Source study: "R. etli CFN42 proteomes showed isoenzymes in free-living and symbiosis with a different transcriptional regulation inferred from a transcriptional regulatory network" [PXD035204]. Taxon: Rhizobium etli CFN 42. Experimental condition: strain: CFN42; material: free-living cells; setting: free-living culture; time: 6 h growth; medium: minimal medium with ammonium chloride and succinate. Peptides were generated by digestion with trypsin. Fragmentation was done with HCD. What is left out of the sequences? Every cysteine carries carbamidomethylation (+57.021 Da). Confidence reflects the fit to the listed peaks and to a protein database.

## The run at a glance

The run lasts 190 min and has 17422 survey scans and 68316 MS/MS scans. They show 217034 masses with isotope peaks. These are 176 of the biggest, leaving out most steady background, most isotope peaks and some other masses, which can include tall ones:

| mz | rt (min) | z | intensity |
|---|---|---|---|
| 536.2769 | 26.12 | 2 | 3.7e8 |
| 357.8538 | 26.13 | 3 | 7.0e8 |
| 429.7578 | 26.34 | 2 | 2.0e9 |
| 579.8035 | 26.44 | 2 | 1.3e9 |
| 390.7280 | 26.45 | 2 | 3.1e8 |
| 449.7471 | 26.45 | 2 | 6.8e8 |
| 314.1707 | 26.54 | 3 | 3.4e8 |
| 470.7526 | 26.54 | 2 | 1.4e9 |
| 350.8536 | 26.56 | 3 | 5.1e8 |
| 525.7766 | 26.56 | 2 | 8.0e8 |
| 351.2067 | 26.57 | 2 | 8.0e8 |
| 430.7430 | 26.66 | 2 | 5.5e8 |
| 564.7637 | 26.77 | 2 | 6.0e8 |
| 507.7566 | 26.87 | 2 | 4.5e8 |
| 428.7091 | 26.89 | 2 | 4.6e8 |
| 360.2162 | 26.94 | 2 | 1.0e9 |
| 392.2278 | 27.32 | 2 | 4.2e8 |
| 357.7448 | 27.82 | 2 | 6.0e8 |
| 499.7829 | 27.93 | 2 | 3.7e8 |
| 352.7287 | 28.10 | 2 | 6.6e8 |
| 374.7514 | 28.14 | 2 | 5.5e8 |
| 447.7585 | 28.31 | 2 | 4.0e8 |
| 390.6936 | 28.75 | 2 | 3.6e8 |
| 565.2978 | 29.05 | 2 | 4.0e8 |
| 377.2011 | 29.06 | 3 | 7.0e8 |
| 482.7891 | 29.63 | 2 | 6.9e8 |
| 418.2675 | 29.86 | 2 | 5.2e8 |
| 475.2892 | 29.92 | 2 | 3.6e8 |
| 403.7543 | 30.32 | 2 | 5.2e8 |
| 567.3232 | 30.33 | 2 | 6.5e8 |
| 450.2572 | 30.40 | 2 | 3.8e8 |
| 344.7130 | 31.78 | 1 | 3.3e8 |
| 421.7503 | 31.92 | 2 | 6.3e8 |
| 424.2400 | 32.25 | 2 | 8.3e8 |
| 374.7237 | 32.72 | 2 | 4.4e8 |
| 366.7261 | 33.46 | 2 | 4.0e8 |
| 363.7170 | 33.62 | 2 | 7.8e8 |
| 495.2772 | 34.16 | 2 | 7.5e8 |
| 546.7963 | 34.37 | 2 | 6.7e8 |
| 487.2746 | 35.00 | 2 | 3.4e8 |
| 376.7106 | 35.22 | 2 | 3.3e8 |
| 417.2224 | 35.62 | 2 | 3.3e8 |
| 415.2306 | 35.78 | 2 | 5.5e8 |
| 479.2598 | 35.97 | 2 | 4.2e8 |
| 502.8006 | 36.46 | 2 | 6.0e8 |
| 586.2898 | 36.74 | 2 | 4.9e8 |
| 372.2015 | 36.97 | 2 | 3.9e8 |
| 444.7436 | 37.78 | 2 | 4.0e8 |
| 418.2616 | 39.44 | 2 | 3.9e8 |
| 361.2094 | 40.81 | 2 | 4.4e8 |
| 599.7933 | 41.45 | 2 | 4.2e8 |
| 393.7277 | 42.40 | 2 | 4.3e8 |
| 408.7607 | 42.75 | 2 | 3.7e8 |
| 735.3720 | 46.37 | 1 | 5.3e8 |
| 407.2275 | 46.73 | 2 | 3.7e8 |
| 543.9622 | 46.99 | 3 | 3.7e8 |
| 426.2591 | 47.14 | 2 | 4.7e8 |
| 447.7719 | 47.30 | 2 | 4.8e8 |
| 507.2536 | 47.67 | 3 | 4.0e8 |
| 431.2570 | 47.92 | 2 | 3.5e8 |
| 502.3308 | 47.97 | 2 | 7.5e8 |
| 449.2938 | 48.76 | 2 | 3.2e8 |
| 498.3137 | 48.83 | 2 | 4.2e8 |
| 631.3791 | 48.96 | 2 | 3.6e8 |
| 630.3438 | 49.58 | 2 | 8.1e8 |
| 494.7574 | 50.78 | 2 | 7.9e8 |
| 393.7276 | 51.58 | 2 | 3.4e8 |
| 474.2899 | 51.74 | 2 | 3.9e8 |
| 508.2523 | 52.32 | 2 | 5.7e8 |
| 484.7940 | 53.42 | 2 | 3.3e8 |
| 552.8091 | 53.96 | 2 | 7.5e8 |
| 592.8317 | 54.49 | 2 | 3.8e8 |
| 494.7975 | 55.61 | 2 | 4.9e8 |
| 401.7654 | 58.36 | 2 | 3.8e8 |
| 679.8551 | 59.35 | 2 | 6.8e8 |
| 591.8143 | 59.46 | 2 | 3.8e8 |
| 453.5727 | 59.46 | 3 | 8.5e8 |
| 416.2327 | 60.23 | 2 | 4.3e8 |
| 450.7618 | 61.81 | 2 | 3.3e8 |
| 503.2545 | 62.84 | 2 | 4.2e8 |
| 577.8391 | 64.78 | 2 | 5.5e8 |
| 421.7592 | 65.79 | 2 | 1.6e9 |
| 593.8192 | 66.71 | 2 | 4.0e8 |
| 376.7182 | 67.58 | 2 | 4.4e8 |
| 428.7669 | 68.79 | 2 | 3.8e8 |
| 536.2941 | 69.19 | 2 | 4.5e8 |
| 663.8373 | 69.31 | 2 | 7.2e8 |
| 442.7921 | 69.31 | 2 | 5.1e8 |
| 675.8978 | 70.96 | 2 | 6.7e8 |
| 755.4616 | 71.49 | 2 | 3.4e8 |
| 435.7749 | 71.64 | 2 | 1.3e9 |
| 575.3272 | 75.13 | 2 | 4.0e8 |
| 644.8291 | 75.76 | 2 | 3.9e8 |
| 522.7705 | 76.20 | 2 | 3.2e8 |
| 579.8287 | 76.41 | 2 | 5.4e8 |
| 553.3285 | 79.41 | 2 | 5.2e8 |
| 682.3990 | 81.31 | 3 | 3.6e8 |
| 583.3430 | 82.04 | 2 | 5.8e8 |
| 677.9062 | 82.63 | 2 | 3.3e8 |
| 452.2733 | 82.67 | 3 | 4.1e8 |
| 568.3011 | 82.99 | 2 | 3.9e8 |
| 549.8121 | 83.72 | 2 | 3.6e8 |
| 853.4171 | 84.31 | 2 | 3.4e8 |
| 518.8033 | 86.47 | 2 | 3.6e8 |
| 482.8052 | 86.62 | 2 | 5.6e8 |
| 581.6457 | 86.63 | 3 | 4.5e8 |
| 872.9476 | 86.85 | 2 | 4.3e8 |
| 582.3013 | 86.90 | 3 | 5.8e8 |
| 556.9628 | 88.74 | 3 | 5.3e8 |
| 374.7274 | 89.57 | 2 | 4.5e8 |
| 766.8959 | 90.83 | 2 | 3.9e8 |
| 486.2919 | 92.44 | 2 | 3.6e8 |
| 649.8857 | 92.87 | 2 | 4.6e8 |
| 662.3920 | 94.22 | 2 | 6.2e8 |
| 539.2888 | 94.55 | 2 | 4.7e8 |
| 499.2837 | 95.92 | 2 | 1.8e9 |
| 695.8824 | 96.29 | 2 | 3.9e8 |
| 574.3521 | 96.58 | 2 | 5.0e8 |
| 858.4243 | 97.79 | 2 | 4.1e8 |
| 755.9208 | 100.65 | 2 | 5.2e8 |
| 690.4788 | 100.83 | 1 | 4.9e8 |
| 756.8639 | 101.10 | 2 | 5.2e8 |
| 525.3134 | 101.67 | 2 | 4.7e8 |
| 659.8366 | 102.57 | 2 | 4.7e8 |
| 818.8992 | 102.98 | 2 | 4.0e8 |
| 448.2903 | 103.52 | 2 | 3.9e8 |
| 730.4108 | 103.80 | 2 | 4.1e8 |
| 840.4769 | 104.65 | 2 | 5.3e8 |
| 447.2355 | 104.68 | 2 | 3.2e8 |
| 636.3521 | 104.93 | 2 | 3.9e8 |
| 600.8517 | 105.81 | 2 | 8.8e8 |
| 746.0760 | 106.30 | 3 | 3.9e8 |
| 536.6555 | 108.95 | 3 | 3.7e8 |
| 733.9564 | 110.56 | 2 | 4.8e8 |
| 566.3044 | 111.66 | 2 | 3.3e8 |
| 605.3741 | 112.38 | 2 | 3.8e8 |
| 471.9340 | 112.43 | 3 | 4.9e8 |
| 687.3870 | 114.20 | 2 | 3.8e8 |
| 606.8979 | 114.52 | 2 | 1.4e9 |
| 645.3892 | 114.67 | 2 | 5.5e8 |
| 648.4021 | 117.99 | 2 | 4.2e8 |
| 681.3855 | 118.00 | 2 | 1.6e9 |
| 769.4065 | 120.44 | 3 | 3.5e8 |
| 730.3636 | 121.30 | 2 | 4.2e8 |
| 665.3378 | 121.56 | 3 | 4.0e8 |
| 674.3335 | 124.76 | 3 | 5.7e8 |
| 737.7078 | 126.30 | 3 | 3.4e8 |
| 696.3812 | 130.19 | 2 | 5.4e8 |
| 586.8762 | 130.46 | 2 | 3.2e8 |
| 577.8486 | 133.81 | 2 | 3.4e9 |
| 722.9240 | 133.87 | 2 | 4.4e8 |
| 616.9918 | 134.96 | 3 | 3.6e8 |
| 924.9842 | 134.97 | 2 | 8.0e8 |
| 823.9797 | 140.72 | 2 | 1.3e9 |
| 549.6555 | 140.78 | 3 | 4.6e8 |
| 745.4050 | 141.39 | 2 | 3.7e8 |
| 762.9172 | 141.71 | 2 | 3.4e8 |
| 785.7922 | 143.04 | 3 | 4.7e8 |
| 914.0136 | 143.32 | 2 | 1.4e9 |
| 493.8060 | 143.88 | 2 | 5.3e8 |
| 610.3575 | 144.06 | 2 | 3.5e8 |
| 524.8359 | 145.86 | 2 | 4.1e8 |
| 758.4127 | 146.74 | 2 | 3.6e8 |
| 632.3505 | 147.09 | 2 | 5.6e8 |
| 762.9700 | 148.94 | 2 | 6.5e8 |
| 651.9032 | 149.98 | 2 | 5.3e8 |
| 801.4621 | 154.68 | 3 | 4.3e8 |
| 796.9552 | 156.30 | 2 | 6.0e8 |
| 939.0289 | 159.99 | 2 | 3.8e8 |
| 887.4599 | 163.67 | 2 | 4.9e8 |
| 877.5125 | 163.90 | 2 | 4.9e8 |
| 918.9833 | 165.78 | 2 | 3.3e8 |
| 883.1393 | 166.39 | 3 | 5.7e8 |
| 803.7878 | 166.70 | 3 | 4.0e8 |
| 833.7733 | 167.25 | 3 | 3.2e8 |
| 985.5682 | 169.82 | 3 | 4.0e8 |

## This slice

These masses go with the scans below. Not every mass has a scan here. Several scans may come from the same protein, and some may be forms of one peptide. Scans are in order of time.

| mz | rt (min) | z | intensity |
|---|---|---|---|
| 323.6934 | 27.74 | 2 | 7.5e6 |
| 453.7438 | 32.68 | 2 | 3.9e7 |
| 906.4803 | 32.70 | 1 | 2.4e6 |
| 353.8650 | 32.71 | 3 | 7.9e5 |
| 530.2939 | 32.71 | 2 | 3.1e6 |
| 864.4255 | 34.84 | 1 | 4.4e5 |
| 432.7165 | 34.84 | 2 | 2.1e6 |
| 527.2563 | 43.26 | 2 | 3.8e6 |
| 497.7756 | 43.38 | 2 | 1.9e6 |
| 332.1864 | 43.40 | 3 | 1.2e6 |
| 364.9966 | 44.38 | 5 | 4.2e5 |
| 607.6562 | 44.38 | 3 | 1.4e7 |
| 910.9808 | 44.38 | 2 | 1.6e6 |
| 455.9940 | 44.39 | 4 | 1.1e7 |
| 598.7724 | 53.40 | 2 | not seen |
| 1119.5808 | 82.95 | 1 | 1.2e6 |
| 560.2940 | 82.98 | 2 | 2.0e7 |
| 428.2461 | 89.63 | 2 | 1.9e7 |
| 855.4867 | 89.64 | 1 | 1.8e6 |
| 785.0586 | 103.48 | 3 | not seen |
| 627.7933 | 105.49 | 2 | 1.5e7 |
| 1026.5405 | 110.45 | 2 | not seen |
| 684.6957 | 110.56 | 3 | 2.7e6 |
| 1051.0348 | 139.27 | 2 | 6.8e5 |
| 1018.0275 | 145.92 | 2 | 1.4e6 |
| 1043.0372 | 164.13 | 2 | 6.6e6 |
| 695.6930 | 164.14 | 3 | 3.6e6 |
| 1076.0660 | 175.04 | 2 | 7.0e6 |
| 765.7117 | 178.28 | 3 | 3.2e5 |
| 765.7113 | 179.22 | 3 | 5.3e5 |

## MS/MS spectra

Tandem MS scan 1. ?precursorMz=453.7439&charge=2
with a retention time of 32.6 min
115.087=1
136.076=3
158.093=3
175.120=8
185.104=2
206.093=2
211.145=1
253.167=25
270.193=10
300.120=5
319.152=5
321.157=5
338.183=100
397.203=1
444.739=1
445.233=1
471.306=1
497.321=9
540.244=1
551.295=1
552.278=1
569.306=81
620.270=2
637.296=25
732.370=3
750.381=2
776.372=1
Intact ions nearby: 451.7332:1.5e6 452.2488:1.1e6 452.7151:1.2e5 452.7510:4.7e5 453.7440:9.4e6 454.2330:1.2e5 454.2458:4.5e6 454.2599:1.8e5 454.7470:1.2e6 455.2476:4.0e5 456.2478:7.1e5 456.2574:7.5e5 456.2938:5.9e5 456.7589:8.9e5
Peptide matches:
  LRPSDYR (prob. 90%)
Peak annotations: y1 = 175.120; y2 = 338.183; y4 = 540.244; y5 = 637.296; y5^2 = 319.152; y6^2 = 397.203; b2 = 270.193; b5 = 569.306; b6 = 732.370; y1-17 = 158.093; y2-17 = 321.157; y5-17 = 620.270; y6-17 = 776.372; b2-17 = 253.167; b5-18 = 551.295; b5-17 = 552.278; prec-18^2 = 444.739; prec-17^2 = 445.233; internal-PSD = 300.120; imm. Y = 136.076

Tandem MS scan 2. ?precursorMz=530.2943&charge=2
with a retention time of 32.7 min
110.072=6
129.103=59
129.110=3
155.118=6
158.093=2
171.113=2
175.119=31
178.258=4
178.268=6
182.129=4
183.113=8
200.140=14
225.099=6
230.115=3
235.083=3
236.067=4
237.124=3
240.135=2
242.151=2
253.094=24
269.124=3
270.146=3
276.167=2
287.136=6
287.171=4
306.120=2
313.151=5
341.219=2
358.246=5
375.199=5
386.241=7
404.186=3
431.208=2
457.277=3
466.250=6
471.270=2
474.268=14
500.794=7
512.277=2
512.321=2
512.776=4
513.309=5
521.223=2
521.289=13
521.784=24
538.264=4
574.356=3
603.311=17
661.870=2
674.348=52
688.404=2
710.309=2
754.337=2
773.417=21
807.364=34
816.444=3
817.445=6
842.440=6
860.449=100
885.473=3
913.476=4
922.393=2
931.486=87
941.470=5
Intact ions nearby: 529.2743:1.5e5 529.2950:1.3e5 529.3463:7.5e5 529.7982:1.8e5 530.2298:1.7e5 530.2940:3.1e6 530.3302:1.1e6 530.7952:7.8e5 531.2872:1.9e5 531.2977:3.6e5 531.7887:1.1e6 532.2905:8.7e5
Peptide matches:
  KASVAEVAER (prob. 99%)
Peak annotations: y1 = 175.119; y3 = 375.199; y4 = 474.268; y5 = 603.311; y6 = 674.348; y7 = 773.417; y8 = 860.449; y9 = 931.486; y9^2 = 466.250; b2 = 200.140; b3 = 287.171; b4 = 386.241; b5 = 457.277; b9 = 885.473; y1-17 = 158.093; y2-17 = 287.136; y8-18 = 842.440; y9-18 = 913.476; b2-18 = 182.129; b2-17 = 183.113; b3-17 = 270.146; a4 = 358.246; prec-18^2 = 521.289; prec-17^2 = 521.784; internal-VA = 171.113

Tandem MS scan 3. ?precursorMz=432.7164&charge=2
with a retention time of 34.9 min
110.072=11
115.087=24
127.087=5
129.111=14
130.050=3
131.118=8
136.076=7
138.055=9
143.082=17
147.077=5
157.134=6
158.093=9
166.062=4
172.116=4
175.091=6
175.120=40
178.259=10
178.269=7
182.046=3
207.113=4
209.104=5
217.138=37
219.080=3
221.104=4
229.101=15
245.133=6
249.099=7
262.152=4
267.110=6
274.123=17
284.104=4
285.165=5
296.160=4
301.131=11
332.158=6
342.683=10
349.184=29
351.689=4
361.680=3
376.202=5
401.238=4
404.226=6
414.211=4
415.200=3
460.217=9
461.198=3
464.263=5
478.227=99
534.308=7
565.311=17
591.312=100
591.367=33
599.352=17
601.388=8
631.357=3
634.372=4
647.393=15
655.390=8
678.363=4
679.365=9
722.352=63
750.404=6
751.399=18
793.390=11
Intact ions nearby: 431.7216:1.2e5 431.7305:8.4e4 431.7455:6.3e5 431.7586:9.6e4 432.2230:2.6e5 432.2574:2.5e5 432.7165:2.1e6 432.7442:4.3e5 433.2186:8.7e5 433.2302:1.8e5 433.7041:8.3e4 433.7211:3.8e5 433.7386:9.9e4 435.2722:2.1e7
Peptide matches:
  AAMIESSR (prob. 99%)
Peak annotations: y1 = 175.120; y2 = 262.152; y3 = 349.184; y4 = 478.227; y5 = 591.312; y5^2 = 296.160; y6 = 722.352; y6^2 = 361.680; y7 = 793.390; b2 = 143.082; b3 = 274.123; y1-17 = 158.093; y3-17 = 332.158; y4-18 = 460.217; y4-17 = 461.198; a2 = 115.087; internal-MI-28 = 217.138; internal-MI = 245.133

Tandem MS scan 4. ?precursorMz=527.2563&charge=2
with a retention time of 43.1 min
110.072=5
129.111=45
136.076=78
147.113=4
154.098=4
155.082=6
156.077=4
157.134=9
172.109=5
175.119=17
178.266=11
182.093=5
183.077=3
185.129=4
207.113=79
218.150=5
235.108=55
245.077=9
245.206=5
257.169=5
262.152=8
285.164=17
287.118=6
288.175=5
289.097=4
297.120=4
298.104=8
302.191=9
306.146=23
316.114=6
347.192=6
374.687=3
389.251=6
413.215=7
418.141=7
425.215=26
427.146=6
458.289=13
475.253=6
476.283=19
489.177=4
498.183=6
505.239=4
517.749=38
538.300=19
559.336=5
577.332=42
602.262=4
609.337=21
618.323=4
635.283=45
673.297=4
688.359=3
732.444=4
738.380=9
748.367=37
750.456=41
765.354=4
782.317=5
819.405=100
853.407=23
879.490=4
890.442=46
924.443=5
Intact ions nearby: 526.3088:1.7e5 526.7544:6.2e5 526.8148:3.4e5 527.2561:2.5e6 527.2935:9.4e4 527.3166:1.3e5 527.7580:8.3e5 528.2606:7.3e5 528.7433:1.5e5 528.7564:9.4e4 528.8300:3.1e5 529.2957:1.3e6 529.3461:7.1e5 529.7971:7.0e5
Peptide matches:
  YAALCQEAK (prob. 99%)
Peak annotations: y1 = 147.113; y2 = 218.150; y3 = 347.192; y4 = 475.253; y5 = 635.283; y6 = 748.367; y6^2 = 374.687; y7 = 819.405; y8 = 890.442; b2 = 235.108; b3 = 306.146; a2 = 207.113; internal-AL-28 = 157.134; internal-AL = 185.129; internal-CQ = 289.097; internal-CQE = 418.141; internal-CQEA = 489.177; imm. Y = 136.076
Probable co-eluting peptide: QADEAIYSR/2 at m/z 526.75, with y1 = 175.119; y2 = 262.152; y3 = 425.215; y4 = 538.300; y5 = 609.337; y6 = 738.380; y7 = 853.407; y8 = 924.443

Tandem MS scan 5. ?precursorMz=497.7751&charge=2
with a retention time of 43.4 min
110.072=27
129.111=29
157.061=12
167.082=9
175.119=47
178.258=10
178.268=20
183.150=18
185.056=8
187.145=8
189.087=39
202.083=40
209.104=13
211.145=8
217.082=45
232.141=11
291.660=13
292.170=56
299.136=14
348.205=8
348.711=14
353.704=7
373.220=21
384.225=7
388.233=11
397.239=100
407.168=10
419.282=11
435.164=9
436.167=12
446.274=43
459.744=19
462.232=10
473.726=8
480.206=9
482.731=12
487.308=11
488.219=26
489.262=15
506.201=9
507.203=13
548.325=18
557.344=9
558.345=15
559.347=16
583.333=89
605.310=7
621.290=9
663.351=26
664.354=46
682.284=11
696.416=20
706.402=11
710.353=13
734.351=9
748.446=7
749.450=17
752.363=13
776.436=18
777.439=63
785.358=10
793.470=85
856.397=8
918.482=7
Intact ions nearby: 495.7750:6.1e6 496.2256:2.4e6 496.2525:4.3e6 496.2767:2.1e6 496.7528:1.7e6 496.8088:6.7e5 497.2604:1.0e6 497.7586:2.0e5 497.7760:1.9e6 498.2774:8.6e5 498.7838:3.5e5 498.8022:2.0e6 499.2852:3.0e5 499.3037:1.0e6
Peptide matches:
  SNPLHASLR (prob. 99%)
Peak annotations: y1 = 175.119; y4 = 446.274; y5 = 583.333; y5^2 = 292.170; y6 = 696.416; y6^2 = 348.711; y7 = 793.470; y7^2 = 397.239; b2 = 202.083; b3 = 299.136; y7-17 = 776.436; y7-18^2 = 388.233; b2-17 = 185.056; prec-17^2 = 489.262; internal-PL-28 = 183.150; internal-HA = 209.104; internal-PL = 211.145; internal-PLH = 348.205; imm. H = 110.072

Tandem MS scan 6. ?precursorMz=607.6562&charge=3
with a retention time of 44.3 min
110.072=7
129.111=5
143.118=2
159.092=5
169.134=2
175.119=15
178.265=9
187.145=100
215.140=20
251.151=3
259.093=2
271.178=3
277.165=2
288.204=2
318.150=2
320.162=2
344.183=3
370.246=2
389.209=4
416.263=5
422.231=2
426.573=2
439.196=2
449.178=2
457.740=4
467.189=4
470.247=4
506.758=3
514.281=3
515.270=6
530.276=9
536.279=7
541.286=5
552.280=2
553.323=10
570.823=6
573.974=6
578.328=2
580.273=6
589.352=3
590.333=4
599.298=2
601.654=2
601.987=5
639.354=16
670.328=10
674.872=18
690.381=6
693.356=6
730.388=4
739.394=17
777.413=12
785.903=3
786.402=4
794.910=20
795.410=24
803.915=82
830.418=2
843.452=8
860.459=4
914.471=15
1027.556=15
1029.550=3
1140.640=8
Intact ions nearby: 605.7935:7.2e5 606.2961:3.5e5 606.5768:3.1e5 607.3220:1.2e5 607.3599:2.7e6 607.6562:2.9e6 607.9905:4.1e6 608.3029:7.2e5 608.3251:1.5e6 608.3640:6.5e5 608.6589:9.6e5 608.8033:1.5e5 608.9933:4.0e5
Peptide matches:
  TIEEAHLLHSHHQLR (prob. 99%)
Peak annotations: y1 = 175.119; y2 = 288.204; y3 = 416.263; y4 = 553.323; y4^2 = 277.165; y5 = 690.381; y6 = 777.413; y6^2 = 389.209; y7 = 914.471; y7^2 = 457.740; y8 = 1027.556; y8^2 = 514.281; y9 = 1140.640; y9^2 = 570.823; y10^2 = 639.354; y11^2 = 674.872; y12^2 = 739.394; y13^2 = 803.915; y13^3 = 536.279; y14^2 = 860.459; y14^3 = 573.974; b2 = 215.140; b3 = 344.183; y2-17 = 271.178; y12-18^2 = 730.388; y13-18^2 = 794.910; y13-17^2 = 795.410; a2 = 187.145; prec-18^3 = 601.654; prec-17^3 = 601.987; internal-HL = 251.151; internal-EE = 259.093; internal-EEAH = 467.189; imm. H = 110.072

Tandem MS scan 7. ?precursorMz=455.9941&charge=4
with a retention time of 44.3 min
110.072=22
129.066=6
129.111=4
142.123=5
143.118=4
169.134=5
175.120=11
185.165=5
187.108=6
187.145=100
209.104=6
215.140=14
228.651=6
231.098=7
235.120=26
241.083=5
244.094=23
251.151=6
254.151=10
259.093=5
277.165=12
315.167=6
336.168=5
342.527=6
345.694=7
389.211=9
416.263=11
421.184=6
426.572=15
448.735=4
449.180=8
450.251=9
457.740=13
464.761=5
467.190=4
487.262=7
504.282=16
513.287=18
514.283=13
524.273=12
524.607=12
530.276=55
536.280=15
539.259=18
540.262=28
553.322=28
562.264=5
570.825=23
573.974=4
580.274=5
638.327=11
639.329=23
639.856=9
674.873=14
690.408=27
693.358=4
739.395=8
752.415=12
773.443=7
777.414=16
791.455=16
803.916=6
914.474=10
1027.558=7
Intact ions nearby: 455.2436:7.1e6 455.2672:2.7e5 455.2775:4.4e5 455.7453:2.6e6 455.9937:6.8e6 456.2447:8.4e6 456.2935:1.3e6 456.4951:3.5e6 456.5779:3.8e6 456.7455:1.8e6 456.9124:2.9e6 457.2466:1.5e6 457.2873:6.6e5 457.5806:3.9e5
The same neutral mass as scan 6, at another charge and at about the same time. The peaks in common include that scan's y8, y8^2, y9^2, y11^2, y12^2, y13^2, y13^3 and y14^3.
Peptide matches:
  TIEEAHLLHSHHQLR (prob. 99%)
Peak annotations: y1 = 175.120; y3 = 416.263; y4 = 553.322; y4^2 = 277.165; y5^2 = 345.694; y6 = 777.414; y6^2 = 389.211; y7 = 914.474; y7^2 = 457.740; y8 = 1027.558; y8^2 = 514.283; y9^2 = 570.825; y10^3 = 426.572; y11^2 = 674.873; y11^3 = 450.251; y12^2 = 739.395; y13^2 = 803.916; y13^3 = 536.280; y14^3 = 573.974; b2 = 215.140; y7-18^2 = 448.735; a2 = 187.145; internal-AH = 209.104; internal-EE-28 = 231.098; internal-EE-18 = 241.083; internal-HL = 251.151; internal-EE = 259.093; internal-EEAH = 467.190; imm. H = 110.072

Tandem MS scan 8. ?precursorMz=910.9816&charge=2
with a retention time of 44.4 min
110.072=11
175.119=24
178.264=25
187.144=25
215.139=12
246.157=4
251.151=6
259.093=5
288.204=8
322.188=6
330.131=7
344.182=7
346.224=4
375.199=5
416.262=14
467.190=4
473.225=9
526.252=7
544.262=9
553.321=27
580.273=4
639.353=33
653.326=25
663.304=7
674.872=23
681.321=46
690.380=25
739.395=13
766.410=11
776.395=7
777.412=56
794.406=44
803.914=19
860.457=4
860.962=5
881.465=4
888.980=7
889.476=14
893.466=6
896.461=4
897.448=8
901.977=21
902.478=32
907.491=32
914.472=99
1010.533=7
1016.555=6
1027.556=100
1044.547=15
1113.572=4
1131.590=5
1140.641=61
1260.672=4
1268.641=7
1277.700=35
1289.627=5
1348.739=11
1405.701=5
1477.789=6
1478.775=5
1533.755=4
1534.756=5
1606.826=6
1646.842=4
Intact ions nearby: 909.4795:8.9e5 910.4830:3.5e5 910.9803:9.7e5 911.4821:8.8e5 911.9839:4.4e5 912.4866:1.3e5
Same neutral mass as scan 7, at another charge and at about the same time. The peaks in common include that scan's y3, y4, y6, y7, y8, y11^2, y12^2 and y13^2.
Peptide matches:
  TIEEAHLLHSHHQLR (prob. 99%)
Peak annotations: y1 = 175.119; y2 = 288.204; y3 = 416.262; y4 = 553.321; y5 = 690.380; y6 = 777.412; y7 = 914.472; y8 = 1027.556; y9 = 1140.641; y10 = 1277.700; y10^2 = 639.353; y11 = 1348.739; y11^2 = 674.872; y12 = 1477.789; y12^2 = 739.395; y13 = 1606.826; y13^2 = 803.914; y14^2 = 860.457; b2 = 215.139; b3 = 344.182; b4 = 473.225; b5 = 544.262; b6 = 681.321; b7 = 794.406; b8 = 907.491; b9 = 1044.547; b10 = 1131.590; b11 = 1268.641; b12 = 1405.701; b13 = 1533.755; b14 = 1646.842; y7-18 = 896.461; y7-17 = 897.448; y8-17 = 1010.533; y10-17 = 1260.672; b5-18 = 526.252; b6-18 = 663.304; b7-18 = 776.395; b8-18 = 889.476; b10-18 = 1113.572; a2 = 187.144; a6 = 653.326; a7 = 766.410; a9 = 1016.555; prec-18^2 = 901.977; internal-HL = 251.151; internal-EE = 259.093; internal-AHL = 322.188; internal-EEA = 330.131; internal-EEAH = 467.190; imm. H = 110.072; y14^2 isotope = 860.962; prec-18^2 isotope = 902.478; b13 isotope = 1534.756

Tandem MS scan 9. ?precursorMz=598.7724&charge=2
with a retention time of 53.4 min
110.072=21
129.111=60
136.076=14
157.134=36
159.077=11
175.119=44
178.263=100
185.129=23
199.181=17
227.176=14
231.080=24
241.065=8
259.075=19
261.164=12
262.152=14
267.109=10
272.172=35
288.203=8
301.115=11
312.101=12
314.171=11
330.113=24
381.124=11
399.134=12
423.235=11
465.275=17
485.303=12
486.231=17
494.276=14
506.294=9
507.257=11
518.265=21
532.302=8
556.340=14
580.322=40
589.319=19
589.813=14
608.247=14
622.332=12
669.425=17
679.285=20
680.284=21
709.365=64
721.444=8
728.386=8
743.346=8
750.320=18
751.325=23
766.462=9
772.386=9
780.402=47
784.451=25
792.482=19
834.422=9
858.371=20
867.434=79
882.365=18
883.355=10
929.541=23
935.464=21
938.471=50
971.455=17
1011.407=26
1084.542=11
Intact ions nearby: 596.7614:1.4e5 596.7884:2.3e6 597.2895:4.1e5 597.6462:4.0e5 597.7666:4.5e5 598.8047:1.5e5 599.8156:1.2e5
Peptide matches: unknown

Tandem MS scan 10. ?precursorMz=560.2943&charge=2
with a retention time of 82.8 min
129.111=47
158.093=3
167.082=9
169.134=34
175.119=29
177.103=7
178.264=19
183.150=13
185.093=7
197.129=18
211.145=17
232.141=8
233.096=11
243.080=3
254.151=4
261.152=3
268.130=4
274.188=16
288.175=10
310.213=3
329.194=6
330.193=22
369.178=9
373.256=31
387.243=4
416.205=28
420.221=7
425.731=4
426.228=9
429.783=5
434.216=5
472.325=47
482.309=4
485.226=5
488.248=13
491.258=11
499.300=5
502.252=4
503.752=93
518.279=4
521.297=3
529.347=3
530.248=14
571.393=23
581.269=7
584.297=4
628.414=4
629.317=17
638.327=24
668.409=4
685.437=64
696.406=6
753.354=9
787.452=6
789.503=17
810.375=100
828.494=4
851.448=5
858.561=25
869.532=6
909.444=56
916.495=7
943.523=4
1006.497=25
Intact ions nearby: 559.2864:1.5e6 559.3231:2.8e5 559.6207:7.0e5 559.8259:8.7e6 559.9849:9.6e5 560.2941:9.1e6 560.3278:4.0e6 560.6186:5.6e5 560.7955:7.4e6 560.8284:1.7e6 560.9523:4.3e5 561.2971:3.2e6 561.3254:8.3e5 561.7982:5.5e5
Peptide matches:
  IPVGDFASASR (prob. 99%)
Peak annotations: y1 = 175.119; y4 = 420.221; y5 = 491.258; y6 = 638.327; y7 = 753.354; y8 = 810.375; y9 = 909.444; y10 = 1006.497; y10^2 = 503.752; b2 = 211.145; b3 = 310.213; y1-17 = 158.093; a2 = 183.150; internal-PVG = 254.151; internal-PVGD = 369.178

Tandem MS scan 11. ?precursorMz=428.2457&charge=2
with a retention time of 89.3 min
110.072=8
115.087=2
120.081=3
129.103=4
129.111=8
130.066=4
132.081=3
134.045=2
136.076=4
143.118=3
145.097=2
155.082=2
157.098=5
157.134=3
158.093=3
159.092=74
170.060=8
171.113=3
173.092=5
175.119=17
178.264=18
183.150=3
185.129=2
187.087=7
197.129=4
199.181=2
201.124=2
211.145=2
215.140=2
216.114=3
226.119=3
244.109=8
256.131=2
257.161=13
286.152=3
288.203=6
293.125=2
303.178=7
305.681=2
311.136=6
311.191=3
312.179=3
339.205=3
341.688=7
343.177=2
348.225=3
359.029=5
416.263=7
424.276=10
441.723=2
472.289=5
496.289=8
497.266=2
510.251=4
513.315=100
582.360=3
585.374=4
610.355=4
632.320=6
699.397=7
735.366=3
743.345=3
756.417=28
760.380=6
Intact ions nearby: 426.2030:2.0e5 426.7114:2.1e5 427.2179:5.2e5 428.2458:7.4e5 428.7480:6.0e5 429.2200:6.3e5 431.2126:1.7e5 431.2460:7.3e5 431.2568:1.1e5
Peptide matches:
  VGWPLQR (prob. 99%)
Peak annotations: y1 = 175.119; y2 = 303.178; y3 = 416.263; y4 = 513.315; y4^2 = 257.161; y5 = 699.397; y6 = 756.417; b2 = 157.098; b3 = 343.177; y1-17 = 158.093; y2-17 = 286.152; y4-17 = 496.289; y5-17^2 = 341.688; a2 = 129.103; internal-PL-28 = 183.150; internal-PL = 211.145; internal-GW-28 = 216.114; internal-GW = 244.109; internal-PLQ = 339.205; imm. W = 159.092

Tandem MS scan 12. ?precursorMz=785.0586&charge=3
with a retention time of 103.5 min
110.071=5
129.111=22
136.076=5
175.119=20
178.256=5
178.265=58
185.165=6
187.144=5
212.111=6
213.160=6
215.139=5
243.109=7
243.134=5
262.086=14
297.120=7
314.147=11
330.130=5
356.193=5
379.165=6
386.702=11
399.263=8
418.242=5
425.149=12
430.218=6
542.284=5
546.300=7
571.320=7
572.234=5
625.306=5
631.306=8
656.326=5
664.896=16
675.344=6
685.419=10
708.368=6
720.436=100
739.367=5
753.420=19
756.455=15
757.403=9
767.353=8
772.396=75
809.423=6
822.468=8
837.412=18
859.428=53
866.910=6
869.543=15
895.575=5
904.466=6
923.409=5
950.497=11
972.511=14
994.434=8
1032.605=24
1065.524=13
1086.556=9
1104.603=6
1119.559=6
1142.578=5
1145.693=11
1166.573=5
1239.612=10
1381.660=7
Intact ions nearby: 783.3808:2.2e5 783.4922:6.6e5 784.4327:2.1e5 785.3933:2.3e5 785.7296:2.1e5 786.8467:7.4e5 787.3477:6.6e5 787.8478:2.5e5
Peptide matches:
  GLAEHTVEIDTTNLSPEQTAAR (prob. 99%)
Peak annotations: y1 = 175.119; y4 = 418.242; y5 = 546.300; y6 = 675.344; y7 = 772.396; y7^2 = 386.702; y8 = 859.428; y8^2 = 430.218; y9 = 972.511; y10 = 1086.556; b7 = 708.368; b8 = 837.412; b9 = 950.497; b10 = 1065.524; b11 = 1166.573; b13 = 1381.660; b12-18^2 = 625.306; b14-17^2 = 739.367; imm. H = 110.071

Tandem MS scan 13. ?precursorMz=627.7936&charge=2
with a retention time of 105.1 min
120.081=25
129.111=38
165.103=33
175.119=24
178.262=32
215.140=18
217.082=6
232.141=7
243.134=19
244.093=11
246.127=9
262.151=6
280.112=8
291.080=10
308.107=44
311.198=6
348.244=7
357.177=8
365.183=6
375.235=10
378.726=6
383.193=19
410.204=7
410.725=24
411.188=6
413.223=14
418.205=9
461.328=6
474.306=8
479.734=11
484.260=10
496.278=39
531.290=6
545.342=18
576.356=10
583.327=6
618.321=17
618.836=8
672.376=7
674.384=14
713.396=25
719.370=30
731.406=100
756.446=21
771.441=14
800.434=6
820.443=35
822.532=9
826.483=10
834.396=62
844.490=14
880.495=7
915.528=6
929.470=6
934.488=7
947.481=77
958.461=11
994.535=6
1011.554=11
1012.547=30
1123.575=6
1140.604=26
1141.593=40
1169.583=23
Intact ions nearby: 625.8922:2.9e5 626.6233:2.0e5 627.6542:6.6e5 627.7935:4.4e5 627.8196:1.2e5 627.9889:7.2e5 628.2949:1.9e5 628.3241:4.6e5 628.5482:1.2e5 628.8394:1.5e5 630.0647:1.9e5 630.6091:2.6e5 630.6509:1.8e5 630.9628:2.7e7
Peptide matches:
  FCIDTSLGEGR (prob. 99%)
Peak annotations: y1 = 175.119; y2 = 232.141; y4 = 418.205; y5 = 531.290; y6 = 618.321; y7 = 719.370; y8 = 834.396; y9 = 947.481; b2 = 308.107; y9-18 = 929.470; a2 = 280.112; internal-GEG = 244.093; internal-LGEG = 357.177; imm. F = 120.081

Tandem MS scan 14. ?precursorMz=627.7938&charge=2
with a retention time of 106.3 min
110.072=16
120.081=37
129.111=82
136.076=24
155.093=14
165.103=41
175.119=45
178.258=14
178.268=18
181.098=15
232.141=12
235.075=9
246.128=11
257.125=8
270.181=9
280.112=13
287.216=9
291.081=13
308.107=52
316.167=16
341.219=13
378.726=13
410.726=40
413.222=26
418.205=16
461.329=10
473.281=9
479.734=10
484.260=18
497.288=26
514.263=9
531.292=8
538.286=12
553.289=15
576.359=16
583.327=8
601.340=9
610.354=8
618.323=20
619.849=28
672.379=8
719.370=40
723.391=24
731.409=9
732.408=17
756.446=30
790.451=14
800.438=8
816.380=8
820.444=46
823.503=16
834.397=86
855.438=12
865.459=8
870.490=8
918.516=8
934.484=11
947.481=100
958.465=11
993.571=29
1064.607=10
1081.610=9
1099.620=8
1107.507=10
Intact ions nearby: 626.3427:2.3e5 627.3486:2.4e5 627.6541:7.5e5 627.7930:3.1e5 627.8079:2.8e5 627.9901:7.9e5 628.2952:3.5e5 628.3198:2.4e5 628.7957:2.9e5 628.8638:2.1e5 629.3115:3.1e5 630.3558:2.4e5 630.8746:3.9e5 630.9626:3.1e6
The same precursor as scan 13. Shared peaks include that scan's y1, y2, y4, y5, y6, y7, y8 and y9.
Peptide matches:
  FCIDTSLGEGR (prob. 99%)
Peak annotations: y1 = 175.119; y2 = 232.141; y4 = 418.205; y5 = 531.292; y6 = 618.323; y7 = 719.370; y8 = 834.397; y9 = 947.481; y10 = 1107.507; b2 = 308.107; y5-17 = 514.263; y8-18 = 816.380; a2 = 280.112; imm. F = 120.081

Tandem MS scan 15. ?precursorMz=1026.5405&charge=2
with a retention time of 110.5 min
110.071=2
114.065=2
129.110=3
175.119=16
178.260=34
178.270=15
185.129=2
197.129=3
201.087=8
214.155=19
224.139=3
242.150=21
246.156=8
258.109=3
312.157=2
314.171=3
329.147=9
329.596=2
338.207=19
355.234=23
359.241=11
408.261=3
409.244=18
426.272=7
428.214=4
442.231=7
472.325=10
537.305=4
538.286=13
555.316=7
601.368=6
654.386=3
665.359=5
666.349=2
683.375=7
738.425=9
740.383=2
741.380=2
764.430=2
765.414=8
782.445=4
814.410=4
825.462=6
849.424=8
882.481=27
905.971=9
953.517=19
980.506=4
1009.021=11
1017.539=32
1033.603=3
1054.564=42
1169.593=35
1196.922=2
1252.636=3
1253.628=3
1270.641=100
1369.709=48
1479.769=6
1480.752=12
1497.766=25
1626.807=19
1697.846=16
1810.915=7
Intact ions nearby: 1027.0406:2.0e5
Peptide matches:
  QLLAEQVTDTAGSHEILAR (prob. 99%)
Peak annotations: y1 = 175.119; y2 = 246.156; y3 = 359.241; y4 = 472.325; y5 = 601.368; y6 = 738.425; y7 = 825.462; y8 = 882.481; y9 = 953.517; y10 = 1054.564; y11 = 1169.593; y12 = 1270.641; y13 = 1369.709; y14 = 1497.766; y15 = 1626.807; y16 = 1697.846; y16^2 = 849.424; y17^2 = 905.971; b2 = 242.150; b3 = 355.234; b4 = 426.272; b5 = 555.316; b6 = 683.375; b7 = 782.445; y12-18 = 1252.636; y14-18 = 1479.769; y14-17 = 1480.752; y14-18^2 = 740.383; b2-18 = 224.139; b3-17 = 338.207; b4-18 = 408.261; b4-17 = 409.244; b5-18 = 537.305; b5-17 = 538.286; b6-18 = 665.359; b6-17 = 666.349; b7-18 = 764.430; b7-17 = 765.414; b9-18 = 980.506; a2 = 214.155; prec-18^2 = 1017.539; internal-LA = 185.129; internal-AE = 201.087; internal-EQ = 258.109; internal-LAE = 314.171; internal-AEQ = 329.147; internal-AEQV = 428.214; internal-LAEQ = 442.231; imm. H = 110.071

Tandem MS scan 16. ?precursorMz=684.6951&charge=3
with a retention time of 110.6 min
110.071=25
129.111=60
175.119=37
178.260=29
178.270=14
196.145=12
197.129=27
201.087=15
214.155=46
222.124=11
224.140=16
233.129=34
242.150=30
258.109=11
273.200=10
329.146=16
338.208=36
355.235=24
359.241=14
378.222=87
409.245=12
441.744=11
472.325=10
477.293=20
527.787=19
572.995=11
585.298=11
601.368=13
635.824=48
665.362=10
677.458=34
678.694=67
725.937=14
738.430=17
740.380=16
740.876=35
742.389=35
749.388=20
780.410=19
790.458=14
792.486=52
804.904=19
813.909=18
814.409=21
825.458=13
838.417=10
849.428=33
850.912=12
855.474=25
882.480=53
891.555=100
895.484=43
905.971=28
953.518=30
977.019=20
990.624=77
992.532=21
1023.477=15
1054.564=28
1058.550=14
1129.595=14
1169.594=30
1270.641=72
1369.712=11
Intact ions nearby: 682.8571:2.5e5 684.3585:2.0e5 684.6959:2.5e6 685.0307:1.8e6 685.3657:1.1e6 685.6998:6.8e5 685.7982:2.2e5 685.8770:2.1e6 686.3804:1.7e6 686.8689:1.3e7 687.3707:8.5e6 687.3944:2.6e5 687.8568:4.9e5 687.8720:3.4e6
The same neutral mass as scan 15, in a different charge state and at about the same time. The peaks in common include that scan's y8, y9, y10, y11, y12, y13, y16^2 and y17^2.
Peptide matches:
  QLLAEQVTDTAGSHEILAR (prob. 99%)
Peak annotations: y1 = 175.119; y3 = 359.241; y4 = 472.325; y5 = 601.368; y6 = 738.430; y7 = 825.458; y8 = 882.480; y8^2 = 441.744; y9 = 953.518; y10 = 1054.564; y10^2 = 527.787; y11 = 1169.594; y11^2 = 585.298; y12 = 1270.641; y12^2 = 635.824; y13 = 1369.712; y14^2 = 749.388; y15^2 = 813.909; y16^2 = 849.428; y17^2 = 905.971; b2 = 242.150; b3 = 355.235; y14-18^2 = 740.380; y14-17^2 = 740.876; y15-18^2 = 804.904; b2-18 = 224.140; b3-17 = 338.208; b4-17 = 409.245; b6-18 = 665.362; b16-18^2 = 838.417; a2 = 214.155; prec-18^3 = 678.694; internal-AE = 201.087; internal-EQ = 258.109; internal-AEQ = 329.146; imm. H = 110.071; y15^2 isotope = 814.409

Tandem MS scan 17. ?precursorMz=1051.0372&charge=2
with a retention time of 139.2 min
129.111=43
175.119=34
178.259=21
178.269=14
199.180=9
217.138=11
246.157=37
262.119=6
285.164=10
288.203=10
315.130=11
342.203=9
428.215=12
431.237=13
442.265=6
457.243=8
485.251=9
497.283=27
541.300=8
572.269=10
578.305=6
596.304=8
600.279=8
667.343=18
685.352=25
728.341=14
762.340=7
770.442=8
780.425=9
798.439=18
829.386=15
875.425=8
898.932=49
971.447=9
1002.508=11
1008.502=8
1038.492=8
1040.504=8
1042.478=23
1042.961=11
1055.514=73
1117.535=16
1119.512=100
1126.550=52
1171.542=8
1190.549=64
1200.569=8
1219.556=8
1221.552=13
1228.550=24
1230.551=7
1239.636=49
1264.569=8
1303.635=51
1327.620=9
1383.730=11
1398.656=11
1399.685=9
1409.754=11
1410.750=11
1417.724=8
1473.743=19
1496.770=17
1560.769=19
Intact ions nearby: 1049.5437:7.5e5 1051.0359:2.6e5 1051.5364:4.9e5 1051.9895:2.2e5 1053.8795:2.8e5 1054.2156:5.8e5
Peptide matches:
  LLDAGASGIIAPM(+15.99)INSAEDAR (prob. 99%)
Peak annotations: y1 = 175.119; y2 = 246.157; y7 = 762.340; y8 = 875.425; y10 = 1119.512; y11 = 1190.549; y12 = 1303.635; y14 = 1473.743; y15 = 1560.769; b3 = 342.203; b6 = 541.300; b8 = 685.352; b9 = 798.439; y10-64 = 1055.514; y11-64 = 1126.550; y12-64 = 1239.636; y13-17 = 1399.685; y15-64 = 1496.770; b8-18 = 667.343; b9-18 = 780.425; a2 = 199.180; a9 = 770.442; internal-DAGA = 315.130

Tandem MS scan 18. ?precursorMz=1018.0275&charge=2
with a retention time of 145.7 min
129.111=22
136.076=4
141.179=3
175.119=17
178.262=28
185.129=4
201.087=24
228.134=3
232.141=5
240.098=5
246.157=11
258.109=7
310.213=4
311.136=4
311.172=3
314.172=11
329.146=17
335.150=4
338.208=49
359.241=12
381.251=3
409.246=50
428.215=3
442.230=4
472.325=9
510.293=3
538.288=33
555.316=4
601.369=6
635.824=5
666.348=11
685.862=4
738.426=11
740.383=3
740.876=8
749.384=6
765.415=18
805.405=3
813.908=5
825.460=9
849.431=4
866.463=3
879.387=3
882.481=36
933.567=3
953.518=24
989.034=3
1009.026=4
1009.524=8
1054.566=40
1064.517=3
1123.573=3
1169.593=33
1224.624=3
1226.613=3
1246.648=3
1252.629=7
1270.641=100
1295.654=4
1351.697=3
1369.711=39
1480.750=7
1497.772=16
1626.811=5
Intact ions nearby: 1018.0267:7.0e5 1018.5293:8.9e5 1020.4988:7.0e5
Compared with scan 16, this peptide measures about 17.02 Da lighter. Recurring here: that scan's y10, y11, y12, y12^2, y13, y14^2, y15^2 and y16^2. Shifted by that mass: that scan's b3 to 338.208.
Peptide matches:
  (-17.03)-QLLAEQVTDTAGSHEILAR (prob. 99%)
Peak annotations: y1 = 175.119; y2 = 246.157; y3 = 359.241; y4 = 472.325; y5 = 601.369; y6 = 738.426; y7 = 825.460; y8 = 882.481; y9 = 953.518; y10 = 1054.566; y11 = 1169.593; y12 = 1270.641; y12^2 = 635.824; y13 = 1369.711; y14 = 1497.772; y14^2 = 749.384; y15 = 1626.811; y15^2 = 813.908; y16^2 = 849.431; b3 = 338.208; b4 = 409.246; b5 = 538.288; b6 = 666.348; b7 = 765.415; b8 = 866.463; y12-18 = 1252.629; y13-18 = 1351.697; y14-17 = 1480.750; y14-18^2 = 740.383; y14-17^2 = 740.876; a3 = 310.213; a4 = 381.251; a5 = 510.293; prec-18^2 = 1009.026; prec-17^2 = 1009.524; internal-LA = 185.129; internal-AE = 201.087; internal-QV = 228.134; internal-EQ-18 = 240.098; internal-EQ = 258.109; internal-AEQ-18 = 311.136; internal-LAE = 314.172; internal-AEQ = 329.146; internal-AEQV = 428.215; internal-LAEQ = 442.230

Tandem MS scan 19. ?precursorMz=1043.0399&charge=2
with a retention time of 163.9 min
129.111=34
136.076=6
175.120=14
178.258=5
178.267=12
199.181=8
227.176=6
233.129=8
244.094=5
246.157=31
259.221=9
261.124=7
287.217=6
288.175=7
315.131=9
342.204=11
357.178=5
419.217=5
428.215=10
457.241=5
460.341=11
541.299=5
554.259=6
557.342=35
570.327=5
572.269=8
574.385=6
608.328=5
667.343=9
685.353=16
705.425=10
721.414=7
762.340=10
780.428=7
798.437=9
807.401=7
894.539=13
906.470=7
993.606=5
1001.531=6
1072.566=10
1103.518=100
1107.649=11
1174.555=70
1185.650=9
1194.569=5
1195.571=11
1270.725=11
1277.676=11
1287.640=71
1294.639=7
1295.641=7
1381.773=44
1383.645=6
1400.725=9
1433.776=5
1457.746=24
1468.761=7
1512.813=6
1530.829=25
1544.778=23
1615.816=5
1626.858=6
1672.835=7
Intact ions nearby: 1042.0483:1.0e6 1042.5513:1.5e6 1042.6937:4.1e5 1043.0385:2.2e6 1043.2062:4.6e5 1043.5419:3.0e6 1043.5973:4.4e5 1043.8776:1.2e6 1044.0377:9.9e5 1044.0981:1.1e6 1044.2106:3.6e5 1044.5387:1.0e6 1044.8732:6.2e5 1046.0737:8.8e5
Compared with scan 17, the neutral mass is about 15.99 Da lighter. Shared peaks include that scan's b3, b6, b8, b9, y1, y2 and y7. Moved by the same mass: that scan's y10 to 1103.518, y11 to 1174.555, y12 to 1287.640, y14 to 1457.746, y15 to 1544.778.
Peptide matches:
  LLDAGASGIIAPMINSAEDAR (prob. 99%)
Peak annotations: y1 = 175.120; y2 = 246.157; y7 = 762.340; y10 = 1103.518; y11 = 1174.555; y12 = 1287.640; y13 = 1400.725; y14 = 1457.746; y15 = 1544.778; y16 = 1615.816; y17 = 1672.835; b2 = 227.176; b3 = 342.204; b6 = 541.299; b8 = 685.353; b9 = 798.437; b8-18 = 667.343; b9-18 = 780.428; a2 = 199.181; internal-DAG = 244.094; internal-DAGA = 315.131; internal-LDAG = 357.178

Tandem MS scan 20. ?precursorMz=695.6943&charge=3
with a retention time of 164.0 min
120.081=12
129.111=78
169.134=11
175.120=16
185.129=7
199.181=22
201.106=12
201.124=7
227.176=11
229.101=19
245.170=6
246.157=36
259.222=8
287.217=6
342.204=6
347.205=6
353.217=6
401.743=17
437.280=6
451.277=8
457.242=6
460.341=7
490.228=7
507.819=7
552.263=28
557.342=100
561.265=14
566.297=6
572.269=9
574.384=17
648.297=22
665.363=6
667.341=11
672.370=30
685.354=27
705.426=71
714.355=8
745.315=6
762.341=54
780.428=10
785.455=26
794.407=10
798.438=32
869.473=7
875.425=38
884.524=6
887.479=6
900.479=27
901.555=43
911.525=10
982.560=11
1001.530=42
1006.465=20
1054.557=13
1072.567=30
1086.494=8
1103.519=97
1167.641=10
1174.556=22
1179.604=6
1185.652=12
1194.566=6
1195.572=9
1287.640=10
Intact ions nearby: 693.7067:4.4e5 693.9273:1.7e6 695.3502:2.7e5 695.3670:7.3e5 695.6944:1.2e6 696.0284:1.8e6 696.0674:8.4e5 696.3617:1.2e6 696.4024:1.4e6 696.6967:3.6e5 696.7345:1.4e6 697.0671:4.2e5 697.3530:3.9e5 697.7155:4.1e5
Same neutral mass as scan 19, in a different charge state and at about the same time. Recurring here: scan 19's b8, b9, y1, y2, y7, y10, y11 and y12.
Peptide matches:
  LLDAGASGIIAPMINSAEDAR (prob. 99%)
Peak annotations: y1 = 175.120; y2 = 246.157; y4 = 490.228; y5 = 561.265; y6 = 648.297; y7 = 762.341; y8 = 875.425; y9 = 1006.465; y10 = 1103.519; y10^2 = 552.263; y11 = 1174.556; y12 = 1287.640; b2 = 227.176; b3 = 342.204; b8 = 685.354; b9 = 798.438; b10 = 911.525; b11 = 982.560; y7-17 = 745.315; y10-17 = 1086.494; b8-18 = 667.341; b9-18 = 780.428; a2 = 199.181; internal-IA = 185.129; internal-PM-28 = 201.106; internal-PM = 229.101

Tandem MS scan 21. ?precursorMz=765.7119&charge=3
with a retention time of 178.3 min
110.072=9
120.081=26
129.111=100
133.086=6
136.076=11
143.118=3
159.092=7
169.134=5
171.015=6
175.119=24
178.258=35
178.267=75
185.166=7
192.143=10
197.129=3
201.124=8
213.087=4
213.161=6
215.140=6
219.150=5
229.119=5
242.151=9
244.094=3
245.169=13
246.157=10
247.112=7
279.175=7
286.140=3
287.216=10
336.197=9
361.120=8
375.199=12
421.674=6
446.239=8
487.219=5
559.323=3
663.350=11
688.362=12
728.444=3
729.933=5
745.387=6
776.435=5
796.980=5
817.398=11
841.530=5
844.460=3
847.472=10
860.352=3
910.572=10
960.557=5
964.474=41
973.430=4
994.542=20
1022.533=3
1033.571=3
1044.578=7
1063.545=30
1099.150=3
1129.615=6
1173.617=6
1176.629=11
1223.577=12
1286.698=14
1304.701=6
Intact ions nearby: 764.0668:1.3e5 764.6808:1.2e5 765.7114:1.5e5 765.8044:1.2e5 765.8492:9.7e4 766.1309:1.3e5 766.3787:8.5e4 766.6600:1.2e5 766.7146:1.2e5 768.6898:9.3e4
Peptide matches:
  CAEVTESTLQIVFEELAEAR (prob. 99%)
Peak annotations: y1 = 175.119; y2 = 246.157; y3 = 375.199; y4 = 446.239; y5 = 559.323; y6 = 688.362; y7 = 817.398; y8 = 964.474; y9 = 1063.545; y10 = 1176.629; y11 = 1304.701; b3 = 361.120; y11-18 = 1286.698; b8-18 = 860.352; b9-18 = 973.430; imm. F = 120.081

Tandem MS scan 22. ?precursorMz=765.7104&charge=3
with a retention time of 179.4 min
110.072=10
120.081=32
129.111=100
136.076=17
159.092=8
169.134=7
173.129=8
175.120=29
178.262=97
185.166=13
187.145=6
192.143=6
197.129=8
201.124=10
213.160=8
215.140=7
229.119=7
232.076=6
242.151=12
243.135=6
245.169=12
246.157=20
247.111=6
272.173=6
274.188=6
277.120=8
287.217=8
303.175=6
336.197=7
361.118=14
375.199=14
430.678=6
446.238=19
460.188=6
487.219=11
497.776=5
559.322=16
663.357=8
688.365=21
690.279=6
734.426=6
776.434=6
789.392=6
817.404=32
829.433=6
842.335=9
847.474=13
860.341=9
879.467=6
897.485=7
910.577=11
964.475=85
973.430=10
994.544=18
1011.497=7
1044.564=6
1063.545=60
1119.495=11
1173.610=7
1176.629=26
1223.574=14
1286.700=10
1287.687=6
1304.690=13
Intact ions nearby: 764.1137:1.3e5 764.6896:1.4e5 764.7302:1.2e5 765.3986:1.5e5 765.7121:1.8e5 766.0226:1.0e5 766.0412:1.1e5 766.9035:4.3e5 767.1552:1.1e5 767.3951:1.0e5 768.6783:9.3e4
The same precursor as scan 21. The peaks in common include scan 21's y4, y5, y6, y7, y8, y9, y10 and y11.
Peptide matches:
  CAEVTESTLQIVFEELAEAR (prob. 99%)
Peak annotations: y1 = 175.120; y2 = 246.157; y3 = 375.199; y4 = 446.238; y5 = 559.322; y6 = 688.365; y7 = 817.404; y8 = 964.475; y9 = 1063.545; y10 = 1176.629; y11 = 1304.690; b2 = 232.076; b3 = 361.118; b4 = 460.188; b6 = 690.279; b10 = 1119.495; b8-18 = 860.341; b9-18 = 973.430; internal-VT-28 = 173.129; internal-IV-28 = 185.166; internal-TL-28 = 187.145; internal-TL-18 = 197.129; internal-VT = 201.124; internal-IV = 213.160; internal-TL = 215.140; internal-EV = 229.119; internal-LQ = 242.151; internal-EL = 243.135; internal-FE = 277.120; imm. F = 120.081

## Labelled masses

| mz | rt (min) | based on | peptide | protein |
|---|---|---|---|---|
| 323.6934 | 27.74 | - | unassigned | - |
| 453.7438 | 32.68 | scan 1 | LRPSDYR | traIa |
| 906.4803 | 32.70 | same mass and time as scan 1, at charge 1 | LRPSDYR | traIa |
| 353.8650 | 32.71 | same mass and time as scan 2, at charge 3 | KASVAEVAER | fbaB |
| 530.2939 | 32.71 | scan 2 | KASVAEVAER | fbaB |
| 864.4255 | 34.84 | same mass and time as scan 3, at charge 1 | AAMIESSR | traIa |
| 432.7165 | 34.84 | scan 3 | AAMIESSR | traIa |
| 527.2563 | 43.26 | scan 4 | YAALCQEAK | fbaB |
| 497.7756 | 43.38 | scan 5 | SNPLHASLR | Hypothetical conserved protein (Q2KBU3) |
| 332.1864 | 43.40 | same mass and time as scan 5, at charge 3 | SNPLHASLR | Hypothetical conserved protein (Q2KBU3) |
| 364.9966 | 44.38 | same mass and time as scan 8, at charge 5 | TIEEAHLLHSHHQLR | traIa |
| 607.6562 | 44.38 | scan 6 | TIEEAHLLHSHHQLR | traIa |
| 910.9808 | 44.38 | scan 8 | TIEEAHLLHSHHQLR | traIa |
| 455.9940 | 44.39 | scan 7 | TIEEAHLLHSHHQLR | traIa |
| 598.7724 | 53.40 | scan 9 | unassigned | - |
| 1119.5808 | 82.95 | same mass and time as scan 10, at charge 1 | IPVGDFASASR | Probable hydroxyacid aldolase protein (Q2K0W7) |
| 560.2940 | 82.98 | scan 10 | IPVGDFASASR | Probable hydroxyacid aldolase protein (Q2K0W7) |
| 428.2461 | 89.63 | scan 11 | VGWPLQR | traIa |
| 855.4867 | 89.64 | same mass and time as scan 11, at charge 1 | VGWPLQR | traIa |
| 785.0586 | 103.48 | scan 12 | GLAEHTVEIDTTNLSPEQTAAR | Hypothetical conserved protein (Q2KBU3) |
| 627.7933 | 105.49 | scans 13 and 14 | FCIDTSLGEGR | traIa |
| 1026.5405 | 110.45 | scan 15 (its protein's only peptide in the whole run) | QLLAEQVTDTAGSHEILAR | cysE2 (rests on one peptide) |
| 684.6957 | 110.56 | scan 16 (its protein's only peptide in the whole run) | QLLAEQVTDTAGSHEILAR | cysE2 (rests on one peptide) |
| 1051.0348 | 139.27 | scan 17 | LLDAGASGIIAPM(+15.99)INSAEDAR | Probable hydroxyacid aldolase protein (Q2K0W7) |
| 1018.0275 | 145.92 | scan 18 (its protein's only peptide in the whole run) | (-17.03)-QLLAEQVTDTAGSHEILAR | cysE2 (rests on one peptide) |
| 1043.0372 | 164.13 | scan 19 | LLDAGASGIIAPMINSAEDAR | Probable hydroxyacid aldolase protein (Q2K0W7) |
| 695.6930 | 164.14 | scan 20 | LLDAGASGIIAPMINSAEDAR | Probable hydroxyacid aldolase protein (Q2K0W7) |
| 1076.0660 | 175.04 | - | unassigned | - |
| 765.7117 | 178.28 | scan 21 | CAEVTESTLQIVFEELAEAR | fbaB |
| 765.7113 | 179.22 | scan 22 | CAEVTESTLQIVFEELAEAR | fbaB |

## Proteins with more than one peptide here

- Scans 1, 3, 6, 7, 8, 11, 13 and 14: 5 peptides of Acyl-homoserine-lactone synthase (traIa, Q2K2R5). These scans cover residues 11-25, 97-115, 158-164 and 191-197 of its 207 residues.
- Scans 2, 4, 21 and 22: 3 peptides of Fructose-bisphosphate aldolase (fbaB, Q2K4I0). These scans cover residues 163-171, 194-213 and 234-243 of its 340 residues.
- Scans 5 and 12: 2 peptides of Hypothetical conserved protein (RHE_CH00882, Q2KBU3). These scans cover residues 52-60 and 155-176 of its 183 residues.
- Scans 10, 17, 19 and 20: 2 peptides of Probable hydroxyacid aldolase protein (RHE_PE00326, Q2K0W7). These scans cover residues 76-107 of its 264 residues.